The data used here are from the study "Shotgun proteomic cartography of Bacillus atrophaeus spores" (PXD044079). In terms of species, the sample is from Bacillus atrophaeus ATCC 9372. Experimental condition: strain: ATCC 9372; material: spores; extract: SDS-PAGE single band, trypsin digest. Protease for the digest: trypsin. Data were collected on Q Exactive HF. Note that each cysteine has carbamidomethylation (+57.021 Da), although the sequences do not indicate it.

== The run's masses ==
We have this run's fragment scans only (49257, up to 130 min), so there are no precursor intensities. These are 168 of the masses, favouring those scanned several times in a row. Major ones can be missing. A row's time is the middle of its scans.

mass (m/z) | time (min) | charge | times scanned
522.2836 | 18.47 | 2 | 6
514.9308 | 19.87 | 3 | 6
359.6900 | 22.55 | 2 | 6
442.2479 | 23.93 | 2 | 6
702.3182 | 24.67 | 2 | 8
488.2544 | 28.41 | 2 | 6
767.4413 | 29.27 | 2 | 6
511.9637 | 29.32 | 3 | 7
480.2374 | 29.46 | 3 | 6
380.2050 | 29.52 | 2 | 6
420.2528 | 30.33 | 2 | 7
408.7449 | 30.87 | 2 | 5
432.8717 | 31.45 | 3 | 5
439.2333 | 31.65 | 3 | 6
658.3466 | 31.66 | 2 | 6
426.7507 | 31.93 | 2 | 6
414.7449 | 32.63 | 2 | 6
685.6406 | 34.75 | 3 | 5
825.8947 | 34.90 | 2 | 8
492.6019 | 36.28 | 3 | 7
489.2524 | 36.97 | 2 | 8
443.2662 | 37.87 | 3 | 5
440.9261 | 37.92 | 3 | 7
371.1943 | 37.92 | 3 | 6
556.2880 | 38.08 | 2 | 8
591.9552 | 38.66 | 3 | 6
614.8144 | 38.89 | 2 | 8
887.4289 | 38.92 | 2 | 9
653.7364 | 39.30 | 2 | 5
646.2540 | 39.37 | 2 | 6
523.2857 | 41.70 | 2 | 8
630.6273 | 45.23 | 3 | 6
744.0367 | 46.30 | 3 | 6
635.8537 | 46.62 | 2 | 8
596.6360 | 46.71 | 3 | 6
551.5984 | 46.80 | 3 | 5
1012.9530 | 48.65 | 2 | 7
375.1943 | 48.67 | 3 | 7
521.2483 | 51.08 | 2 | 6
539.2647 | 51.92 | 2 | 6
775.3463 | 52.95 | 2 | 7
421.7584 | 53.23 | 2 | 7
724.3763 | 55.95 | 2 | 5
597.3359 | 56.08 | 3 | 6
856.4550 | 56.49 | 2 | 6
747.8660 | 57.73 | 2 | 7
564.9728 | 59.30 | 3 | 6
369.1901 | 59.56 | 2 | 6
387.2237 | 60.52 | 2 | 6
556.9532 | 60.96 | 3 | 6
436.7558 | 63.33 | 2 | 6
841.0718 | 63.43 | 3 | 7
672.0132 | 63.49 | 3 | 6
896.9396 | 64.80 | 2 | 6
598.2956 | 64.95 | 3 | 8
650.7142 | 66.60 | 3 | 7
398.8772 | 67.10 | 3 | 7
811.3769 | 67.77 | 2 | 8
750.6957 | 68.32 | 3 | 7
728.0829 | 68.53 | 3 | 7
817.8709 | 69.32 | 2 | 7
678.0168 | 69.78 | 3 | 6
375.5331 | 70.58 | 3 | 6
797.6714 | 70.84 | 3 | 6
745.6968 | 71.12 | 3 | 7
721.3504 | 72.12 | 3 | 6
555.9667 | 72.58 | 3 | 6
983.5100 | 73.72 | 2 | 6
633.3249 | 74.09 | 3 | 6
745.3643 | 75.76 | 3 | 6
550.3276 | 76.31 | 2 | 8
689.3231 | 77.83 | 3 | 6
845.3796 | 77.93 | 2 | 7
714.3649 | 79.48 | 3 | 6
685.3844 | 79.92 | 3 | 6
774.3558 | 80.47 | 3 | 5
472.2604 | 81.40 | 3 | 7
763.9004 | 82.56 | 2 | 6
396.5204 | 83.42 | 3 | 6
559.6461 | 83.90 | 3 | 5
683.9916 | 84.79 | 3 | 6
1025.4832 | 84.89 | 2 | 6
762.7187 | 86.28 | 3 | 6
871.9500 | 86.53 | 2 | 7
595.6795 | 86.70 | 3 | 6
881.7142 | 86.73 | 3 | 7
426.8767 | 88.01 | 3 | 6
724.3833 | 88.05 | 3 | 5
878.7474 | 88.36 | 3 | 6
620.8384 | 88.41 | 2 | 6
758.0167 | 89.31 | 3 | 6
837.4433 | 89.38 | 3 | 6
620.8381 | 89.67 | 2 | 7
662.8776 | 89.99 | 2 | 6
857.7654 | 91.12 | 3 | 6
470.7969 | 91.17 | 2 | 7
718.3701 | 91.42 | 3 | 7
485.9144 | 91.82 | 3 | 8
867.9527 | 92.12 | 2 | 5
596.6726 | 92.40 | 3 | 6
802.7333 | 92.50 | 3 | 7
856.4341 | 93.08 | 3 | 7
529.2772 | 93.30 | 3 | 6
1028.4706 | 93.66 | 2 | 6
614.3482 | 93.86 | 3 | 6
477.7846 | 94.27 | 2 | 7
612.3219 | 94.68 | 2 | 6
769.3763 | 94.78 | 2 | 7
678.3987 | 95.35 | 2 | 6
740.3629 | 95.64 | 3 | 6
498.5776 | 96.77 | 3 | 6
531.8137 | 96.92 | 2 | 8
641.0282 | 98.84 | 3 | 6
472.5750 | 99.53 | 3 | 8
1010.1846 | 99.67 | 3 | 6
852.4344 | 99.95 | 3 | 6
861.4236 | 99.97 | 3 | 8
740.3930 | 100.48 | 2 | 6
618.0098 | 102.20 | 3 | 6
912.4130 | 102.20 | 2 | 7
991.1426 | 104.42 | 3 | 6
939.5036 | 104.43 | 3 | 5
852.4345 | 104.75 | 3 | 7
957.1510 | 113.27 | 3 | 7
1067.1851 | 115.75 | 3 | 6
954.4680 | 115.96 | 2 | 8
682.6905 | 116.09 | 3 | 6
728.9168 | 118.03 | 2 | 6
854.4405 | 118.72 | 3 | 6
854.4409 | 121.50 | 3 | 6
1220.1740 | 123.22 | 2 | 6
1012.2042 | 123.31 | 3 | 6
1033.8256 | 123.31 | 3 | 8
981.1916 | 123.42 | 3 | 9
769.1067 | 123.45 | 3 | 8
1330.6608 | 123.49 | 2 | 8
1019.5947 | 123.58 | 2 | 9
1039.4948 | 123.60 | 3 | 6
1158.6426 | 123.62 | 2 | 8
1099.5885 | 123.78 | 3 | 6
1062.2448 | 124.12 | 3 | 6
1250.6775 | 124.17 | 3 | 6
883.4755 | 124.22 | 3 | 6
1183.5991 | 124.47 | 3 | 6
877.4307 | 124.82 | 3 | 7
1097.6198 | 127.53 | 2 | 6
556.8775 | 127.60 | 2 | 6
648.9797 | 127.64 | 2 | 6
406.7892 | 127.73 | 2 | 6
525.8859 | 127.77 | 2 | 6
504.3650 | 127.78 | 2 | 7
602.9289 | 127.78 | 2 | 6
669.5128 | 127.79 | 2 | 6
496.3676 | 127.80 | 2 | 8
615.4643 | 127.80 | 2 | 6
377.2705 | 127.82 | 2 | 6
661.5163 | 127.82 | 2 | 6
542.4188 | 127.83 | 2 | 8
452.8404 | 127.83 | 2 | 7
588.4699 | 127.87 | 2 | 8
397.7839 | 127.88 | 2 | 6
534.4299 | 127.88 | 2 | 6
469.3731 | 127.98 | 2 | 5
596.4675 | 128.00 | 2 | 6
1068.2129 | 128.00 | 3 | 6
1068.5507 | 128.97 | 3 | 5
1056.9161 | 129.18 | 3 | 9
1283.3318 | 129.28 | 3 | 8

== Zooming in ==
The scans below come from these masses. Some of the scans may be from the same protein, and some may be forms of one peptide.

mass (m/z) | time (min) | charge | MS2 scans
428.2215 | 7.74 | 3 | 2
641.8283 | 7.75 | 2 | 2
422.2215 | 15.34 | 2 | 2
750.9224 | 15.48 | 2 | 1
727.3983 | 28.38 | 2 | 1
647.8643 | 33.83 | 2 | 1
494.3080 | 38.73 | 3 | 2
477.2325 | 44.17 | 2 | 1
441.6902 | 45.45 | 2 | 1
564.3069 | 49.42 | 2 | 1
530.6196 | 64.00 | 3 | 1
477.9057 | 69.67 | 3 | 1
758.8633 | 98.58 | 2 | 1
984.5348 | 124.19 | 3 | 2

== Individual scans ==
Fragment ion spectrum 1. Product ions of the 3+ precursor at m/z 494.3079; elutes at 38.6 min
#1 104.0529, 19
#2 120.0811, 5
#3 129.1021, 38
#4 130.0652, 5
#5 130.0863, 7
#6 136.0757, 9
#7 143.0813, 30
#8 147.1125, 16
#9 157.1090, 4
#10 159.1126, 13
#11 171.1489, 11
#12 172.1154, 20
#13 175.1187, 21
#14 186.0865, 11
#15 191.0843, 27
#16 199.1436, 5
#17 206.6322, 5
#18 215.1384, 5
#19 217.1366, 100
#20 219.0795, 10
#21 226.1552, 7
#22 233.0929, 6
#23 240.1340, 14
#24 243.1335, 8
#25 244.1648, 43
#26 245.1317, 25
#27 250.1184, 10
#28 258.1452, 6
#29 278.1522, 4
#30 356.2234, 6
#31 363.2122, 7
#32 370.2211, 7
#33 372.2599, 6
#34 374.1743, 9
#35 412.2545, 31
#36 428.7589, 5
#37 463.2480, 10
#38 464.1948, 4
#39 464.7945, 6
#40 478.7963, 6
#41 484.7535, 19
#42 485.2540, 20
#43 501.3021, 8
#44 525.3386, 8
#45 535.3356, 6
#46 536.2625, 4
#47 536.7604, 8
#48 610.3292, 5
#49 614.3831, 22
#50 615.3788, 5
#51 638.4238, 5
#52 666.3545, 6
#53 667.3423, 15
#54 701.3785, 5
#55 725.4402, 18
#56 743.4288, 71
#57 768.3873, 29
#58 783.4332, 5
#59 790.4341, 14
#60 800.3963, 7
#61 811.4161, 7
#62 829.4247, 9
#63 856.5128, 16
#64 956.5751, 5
Peptide candidates: unknown

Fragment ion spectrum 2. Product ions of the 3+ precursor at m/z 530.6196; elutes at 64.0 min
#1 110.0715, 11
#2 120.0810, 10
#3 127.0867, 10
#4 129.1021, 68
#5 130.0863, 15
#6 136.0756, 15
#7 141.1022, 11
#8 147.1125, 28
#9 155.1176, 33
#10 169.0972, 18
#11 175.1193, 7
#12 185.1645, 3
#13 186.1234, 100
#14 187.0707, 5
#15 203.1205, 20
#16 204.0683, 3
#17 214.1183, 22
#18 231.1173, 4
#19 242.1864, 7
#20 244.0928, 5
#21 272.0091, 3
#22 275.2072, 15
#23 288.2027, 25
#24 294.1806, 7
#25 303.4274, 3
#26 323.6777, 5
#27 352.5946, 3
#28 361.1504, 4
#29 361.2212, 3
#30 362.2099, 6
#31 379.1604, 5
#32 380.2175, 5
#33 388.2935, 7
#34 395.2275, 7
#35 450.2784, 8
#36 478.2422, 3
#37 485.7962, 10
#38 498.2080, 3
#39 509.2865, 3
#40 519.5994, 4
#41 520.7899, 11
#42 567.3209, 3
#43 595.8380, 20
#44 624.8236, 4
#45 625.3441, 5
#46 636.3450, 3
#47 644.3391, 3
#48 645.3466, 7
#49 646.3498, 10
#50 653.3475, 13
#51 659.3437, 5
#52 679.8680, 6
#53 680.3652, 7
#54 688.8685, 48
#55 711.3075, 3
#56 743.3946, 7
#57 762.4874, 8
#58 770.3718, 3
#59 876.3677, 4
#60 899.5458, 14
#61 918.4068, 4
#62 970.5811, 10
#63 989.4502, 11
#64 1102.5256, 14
Peptide candidates:
1) NVADGYAHNFLLKK, almost certain
Source protein: Large ribosomal subunit protein bL9 (rplI, A0ABM5M3A5)
Fragment matches: 186.1234 a2; 129.1021 y1-H2O; 688.8685 y12++; 147.1125 y1; 214.1183 b2; 595.8380 y10++; 136.0756 imm. Y; 130.0863 y1-NH3; 275.2072 y2; 899.5458 y7; 653.3475 y11++; 110.0715 imm. H; 485.7962 y8++; 120.0810 imm. F; 970.5811 y8; 450.2784 y7++; 762.4874 y6; 388.2935 y3; 680.3652 y12-H2O++ isotope; 242.1864 internal LK; 679.8680 y12-H2O++; 244.0928 internal ADG; 187.0707 internal AD; 644.3391 y11-H2O++; 567.3209 y9++

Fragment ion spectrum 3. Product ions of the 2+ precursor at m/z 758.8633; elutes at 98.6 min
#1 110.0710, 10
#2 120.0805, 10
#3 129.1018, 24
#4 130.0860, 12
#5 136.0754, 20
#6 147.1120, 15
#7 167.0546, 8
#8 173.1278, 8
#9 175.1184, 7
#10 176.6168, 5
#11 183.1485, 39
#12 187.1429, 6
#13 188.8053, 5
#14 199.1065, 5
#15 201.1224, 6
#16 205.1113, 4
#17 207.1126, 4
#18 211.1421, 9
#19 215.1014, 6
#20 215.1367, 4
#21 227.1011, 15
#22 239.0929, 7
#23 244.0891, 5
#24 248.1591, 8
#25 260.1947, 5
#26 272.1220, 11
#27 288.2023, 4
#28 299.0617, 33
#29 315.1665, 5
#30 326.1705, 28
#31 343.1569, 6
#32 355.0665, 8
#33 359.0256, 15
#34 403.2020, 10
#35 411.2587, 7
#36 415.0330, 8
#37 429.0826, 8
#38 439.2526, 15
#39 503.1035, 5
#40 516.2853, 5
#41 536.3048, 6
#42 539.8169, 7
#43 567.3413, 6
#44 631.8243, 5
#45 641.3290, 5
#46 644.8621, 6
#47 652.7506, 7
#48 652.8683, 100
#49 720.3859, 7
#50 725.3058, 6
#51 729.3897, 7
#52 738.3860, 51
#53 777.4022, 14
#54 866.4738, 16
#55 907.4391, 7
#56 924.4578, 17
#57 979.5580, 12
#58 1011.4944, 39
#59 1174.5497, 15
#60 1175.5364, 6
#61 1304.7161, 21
Peptide candidates:
1) VGDAYSFNFINNR, almost certain
Source protein: YycO (BATR1942_18205, A0ABM5M314)
Fragment matches: 1011.4944 y8; 129.1018 a2; 136.0754 imm. Y; 924.4578 y7; 1174.5497 y9; 777.4022 y6; 272.1220 b3; 120.0805 imm. F; 403.2020 y3; 175.1184 y1; 907.4391 y7-NH3; 343.1569 b4; 516.2853 y4; 244.0891 internal GDA; 315.1665 a4

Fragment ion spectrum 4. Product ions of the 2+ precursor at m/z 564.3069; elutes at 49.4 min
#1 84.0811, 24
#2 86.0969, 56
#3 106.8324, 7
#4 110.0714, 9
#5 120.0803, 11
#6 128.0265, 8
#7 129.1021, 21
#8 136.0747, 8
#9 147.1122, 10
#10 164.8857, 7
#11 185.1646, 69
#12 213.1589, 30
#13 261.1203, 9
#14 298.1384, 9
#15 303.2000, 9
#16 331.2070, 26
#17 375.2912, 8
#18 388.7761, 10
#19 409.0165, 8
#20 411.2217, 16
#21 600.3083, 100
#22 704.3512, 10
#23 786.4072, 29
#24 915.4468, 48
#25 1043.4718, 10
Peptide candidates:
1) IVESVPGDGVR, highly likely
Source protein: YycO (BATR1942_18205, A0ABM5M314)
Fragment matches: 600.3083 y6; 185.1646 a2; 86.0969 imm. L/I; 915.4468 y9; 213.1589 b2; 786.4072 y8; 331.2070 y3; 411.2217 b4-H2O

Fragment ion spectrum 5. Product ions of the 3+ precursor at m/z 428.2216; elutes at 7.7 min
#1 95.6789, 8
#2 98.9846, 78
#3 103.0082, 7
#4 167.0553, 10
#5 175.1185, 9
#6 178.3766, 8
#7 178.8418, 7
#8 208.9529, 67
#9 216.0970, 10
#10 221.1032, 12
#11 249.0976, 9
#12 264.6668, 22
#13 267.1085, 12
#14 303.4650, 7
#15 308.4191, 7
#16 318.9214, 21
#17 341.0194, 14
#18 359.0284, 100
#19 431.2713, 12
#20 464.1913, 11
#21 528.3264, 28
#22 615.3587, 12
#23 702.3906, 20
Peptide candidates:
1) EHTNVSSPQKR, almost certain
Source protein: Small ribosomal subunit protein uS12 (rpsL, A0ABM5M3Y7)
Fragment matches: 528.3264 y4; 264.6668 y4++; 702.3906 y6; 615.3587 y5; 267.1085 b2; 431.2713 y3; 464.1913 b4-H2O; 175.1185 y1; 249.0976 b2-H2O

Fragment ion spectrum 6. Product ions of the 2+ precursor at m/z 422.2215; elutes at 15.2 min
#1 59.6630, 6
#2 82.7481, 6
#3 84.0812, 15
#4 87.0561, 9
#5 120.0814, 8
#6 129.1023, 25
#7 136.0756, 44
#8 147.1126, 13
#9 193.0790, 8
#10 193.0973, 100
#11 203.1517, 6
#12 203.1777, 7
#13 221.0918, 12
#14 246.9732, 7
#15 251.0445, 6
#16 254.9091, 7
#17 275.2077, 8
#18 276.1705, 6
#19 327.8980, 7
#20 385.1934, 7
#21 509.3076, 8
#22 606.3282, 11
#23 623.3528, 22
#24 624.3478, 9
Peptide candidates:
1) GYNSFKK, almost certain
Source protein: Small ribosomal subunit protein uS12 (rpsL, A0ABM5M3Y7)
Fragment matches: 193.0973 a2; 136.0756 imm. Y; 129.1023 y1-H2O; 623.3528 y5; 84.0812 imm. K-NH3; 147.1126 y1; 221.0918 b2; 606.3282 y5-NH3; 87.0561 imm. N; 275.2077 y2; 509.3076 y4; 120.0814 imm. F; 385.1934 y6-NH3++; 276.1705 internal FK

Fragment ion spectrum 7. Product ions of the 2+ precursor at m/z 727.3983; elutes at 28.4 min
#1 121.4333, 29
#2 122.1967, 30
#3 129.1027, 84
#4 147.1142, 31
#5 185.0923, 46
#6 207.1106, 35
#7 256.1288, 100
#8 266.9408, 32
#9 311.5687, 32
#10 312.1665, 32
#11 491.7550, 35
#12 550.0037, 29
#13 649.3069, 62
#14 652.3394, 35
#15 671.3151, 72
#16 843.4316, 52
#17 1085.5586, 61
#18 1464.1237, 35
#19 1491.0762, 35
Peptide candidates:
1) SPALNKGYNSFKK, highly likely
Source protein: Small ribosomal subunit protein uS12 (rpsL, A0ABM5M3Y7)
Fragment matches: 256.1288 b3; 129.1027 y1-H2O; 1085.5586 y9; 843.4316 y7; 185.0923 b2; 147.1142 y1

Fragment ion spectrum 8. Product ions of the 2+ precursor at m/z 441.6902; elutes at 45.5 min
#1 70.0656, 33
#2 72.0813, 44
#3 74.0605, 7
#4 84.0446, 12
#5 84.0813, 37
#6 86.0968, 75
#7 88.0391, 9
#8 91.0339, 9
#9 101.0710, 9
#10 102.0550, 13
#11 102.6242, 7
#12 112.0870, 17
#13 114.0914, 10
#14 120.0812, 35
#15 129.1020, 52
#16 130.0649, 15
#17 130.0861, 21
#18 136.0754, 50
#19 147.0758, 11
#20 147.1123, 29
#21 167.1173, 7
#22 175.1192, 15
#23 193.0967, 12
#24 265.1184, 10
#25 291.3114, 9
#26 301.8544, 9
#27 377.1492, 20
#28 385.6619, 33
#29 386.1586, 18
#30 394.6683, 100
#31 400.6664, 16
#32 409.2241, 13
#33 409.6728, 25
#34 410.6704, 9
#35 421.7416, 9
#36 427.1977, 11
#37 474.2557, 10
Peptide candidates: none found

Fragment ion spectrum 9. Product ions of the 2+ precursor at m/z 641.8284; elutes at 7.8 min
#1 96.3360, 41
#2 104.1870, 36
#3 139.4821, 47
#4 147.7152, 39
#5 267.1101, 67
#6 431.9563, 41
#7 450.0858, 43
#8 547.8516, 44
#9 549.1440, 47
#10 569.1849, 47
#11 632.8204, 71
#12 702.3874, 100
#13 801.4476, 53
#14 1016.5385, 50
Peptide candidates:
1) EHTNVSSPQKR, highly likely
Source protein: Small ribosomal subunit protein uS12 (rpsL, A0ABM5M3Y7)
Fragment matches: 702.3874 y6; 632.8204 prec-H2O++; 267.1101 b2; 801.4476 y7; 1016.5385 y9

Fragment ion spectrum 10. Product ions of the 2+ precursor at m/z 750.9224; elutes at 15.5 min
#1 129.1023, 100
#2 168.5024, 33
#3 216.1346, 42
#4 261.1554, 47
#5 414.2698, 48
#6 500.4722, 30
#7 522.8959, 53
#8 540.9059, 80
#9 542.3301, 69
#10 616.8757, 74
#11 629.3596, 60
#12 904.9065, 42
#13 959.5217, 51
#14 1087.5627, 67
Peptide candidates:
1) VSKVENSKSPALNK, highly likely
Source protein: Small ribosomal subunit protein uS12 (rpsL, A0ABM5M3Y7)
Fragment matches: 129.1023 y1-H2O; 542.3301 y5; 1087.5627 y10; 629.3596 y6; 959.5217 b9; 414.2698 b4; 261.1554 y2; 216.1346 internal SK

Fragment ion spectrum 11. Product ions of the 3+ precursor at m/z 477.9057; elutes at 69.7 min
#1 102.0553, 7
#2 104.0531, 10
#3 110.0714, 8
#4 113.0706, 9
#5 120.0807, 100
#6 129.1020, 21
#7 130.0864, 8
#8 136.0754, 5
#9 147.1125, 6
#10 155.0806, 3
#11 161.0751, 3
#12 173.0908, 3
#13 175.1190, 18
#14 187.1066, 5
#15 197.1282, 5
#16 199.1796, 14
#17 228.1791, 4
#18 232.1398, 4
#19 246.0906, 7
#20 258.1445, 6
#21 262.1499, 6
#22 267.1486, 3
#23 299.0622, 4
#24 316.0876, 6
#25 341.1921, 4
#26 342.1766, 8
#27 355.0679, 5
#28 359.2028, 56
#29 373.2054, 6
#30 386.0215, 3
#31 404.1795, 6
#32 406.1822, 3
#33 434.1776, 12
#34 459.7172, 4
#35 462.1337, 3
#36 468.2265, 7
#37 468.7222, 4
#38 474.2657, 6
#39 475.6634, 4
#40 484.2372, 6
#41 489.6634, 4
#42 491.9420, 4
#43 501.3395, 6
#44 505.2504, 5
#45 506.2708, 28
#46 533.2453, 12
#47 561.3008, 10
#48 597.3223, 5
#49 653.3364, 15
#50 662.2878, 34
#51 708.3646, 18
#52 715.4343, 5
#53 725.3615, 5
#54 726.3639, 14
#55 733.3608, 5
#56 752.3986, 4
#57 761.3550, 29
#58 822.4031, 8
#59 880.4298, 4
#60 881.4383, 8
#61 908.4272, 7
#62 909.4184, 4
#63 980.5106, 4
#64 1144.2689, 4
Peptide candidates:
1) EAGGHVEVFFPSR, almost certain
Source protein: Cardiolipin synthase (BATR1942_16250, A0ABN3ZFX8)
Fragment matches: 120.0807 imm. F; 359.2028 y3; 662.2878 b7-H2O; 761.3550 b8-H2O; 506.2708 y4; 175.1190 y1; 653.3364 y5; 434.1776 b5-H2O; 533.2453 b6-H2O; 110.0714 imm. H; 881.4383 y7; 342.1766 y3-NH3; 908.4272 b9-H2O; 102.0553 a1; 262.1499 y2; 341.1921 y3-H2O; 752.3986 y6; 980.5106 y8; 173.0908 a2

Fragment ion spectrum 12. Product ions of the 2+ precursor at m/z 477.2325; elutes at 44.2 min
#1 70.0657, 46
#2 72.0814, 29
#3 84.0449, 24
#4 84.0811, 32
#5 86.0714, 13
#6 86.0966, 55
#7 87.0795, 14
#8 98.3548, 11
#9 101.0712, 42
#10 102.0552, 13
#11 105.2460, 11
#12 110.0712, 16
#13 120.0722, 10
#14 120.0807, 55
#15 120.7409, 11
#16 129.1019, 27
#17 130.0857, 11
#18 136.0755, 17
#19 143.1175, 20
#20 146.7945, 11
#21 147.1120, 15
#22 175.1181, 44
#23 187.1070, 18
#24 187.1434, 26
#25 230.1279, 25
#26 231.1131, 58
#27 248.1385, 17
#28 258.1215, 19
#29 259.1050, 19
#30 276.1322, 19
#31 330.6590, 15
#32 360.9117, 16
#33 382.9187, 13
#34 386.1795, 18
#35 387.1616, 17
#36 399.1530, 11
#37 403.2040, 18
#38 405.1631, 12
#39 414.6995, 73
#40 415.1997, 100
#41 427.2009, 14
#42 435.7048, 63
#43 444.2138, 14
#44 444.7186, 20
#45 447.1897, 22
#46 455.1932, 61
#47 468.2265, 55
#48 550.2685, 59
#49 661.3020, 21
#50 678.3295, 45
Peptide candidates:
1) QFQFNNR, almost certain
Source protein: Cardiolipin synthase (BATR1942_16250, A0ABN3ZFX8)
Fragment matches: 550.2685 y4; 468.2265 prec-H2O++; 120.0807 imm. F; 678.3295 y5; 175.1181 y1; 101.0712 a1; 84.0449 imm. Q-NH3; 661.3020 y5-NH3; 258.1215 b2-H2O; 259.1050 b2-NH3; 276.1322 b2; 386.1795 b3-H2O; 403.2040 y3; 387.1616 b3-NH3; 248.1385 a2

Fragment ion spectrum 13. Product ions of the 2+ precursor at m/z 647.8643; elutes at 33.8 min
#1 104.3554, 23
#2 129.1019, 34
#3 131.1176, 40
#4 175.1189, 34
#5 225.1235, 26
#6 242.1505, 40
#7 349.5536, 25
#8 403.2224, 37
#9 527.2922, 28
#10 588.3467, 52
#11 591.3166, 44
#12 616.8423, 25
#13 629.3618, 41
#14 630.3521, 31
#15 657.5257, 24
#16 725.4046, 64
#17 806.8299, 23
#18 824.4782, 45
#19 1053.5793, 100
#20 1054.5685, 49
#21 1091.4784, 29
Peptide candidates:
1) LQGTAVHAIQTR, almost certain
Source protein: Cardiolipin synthase (BATR1942_16250, A0ABN3ZFX8)
Fragment matches: 1053.5793 y10; 725.4046 y6; 588.3467 y5; 824.4782 y7; 591.3166 y11++; 242.1505 b2; 175.1189 y1; 527.2922 y10++; 225.1235 b2-NH3

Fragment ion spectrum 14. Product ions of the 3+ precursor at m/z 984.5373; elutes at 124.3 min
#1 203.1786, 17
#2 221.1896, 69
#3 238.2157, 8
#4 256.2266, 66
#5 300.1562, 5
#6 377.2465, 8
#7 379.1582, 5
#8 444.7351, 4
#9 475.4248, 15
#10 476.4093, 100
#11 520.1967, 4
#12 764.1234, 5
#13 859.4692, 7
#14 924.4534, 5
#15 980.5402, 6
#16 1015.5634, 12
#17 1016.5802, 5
Peptide candidates: unidentified

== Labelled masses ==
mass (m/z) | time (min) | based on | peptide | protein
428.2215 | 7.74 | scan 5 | EHTNVSSPQKR | rpsL
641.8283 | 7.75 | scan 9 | EHTNVSSPQKR | rpsL
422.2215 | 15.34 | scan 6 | GYNSFKK | rpsL
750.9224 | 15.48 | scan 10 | VSKVENSKSPALNK | rpsL
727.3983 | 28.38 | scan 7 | SPALNKGYNSFKK | rpsL
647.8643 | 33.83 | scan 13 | LQGTAVHAIQTR | Cardiolipin synthase (A0ABN3ZFX8)
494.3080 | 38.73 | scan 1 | not assigned | -
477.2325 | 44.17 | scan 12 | QFQFNNR | Cardiolipin synthase (A0ABN3ZFX8)
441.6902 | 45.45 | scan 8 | not assigned | -
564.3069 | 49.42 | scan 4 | IVESVPGDGVR | YycO (A0ABM5M314)
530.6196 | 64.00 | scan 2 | NVADGYAHNFLLKK | rplI
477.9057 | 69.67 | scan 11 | EAGGHVEVFFPSR | Cardiolipin synthase (A0ABN3ZFX8)
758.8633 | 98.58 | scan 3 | VGDAYSFNFINNR | YycO (A0ABM5M314)
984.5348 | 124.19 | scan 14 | not assigned | -

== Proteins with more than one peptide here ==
- Scans 3 and 4: 2 peptides of YycO (BATR1942_18205, A0ABM5M314). These scans cover residues 139-149 and 185-197 of its 249 residues.
- Scans 5, 6, 7, 9 and 10: 4 peptides of Small ribosomal subunit protein uS12 (rpsL, A0ABM5M3Y7). These scans cover residues 13-44 of its 138 residues.
- Scans 11, 12 and 13: 3 peptides of Cardiolipin synthase (BATR1942_16250, A0ABN3ZFX8). These scans cover residues 89-95, 197-209 and 261-272 of its 482 residues.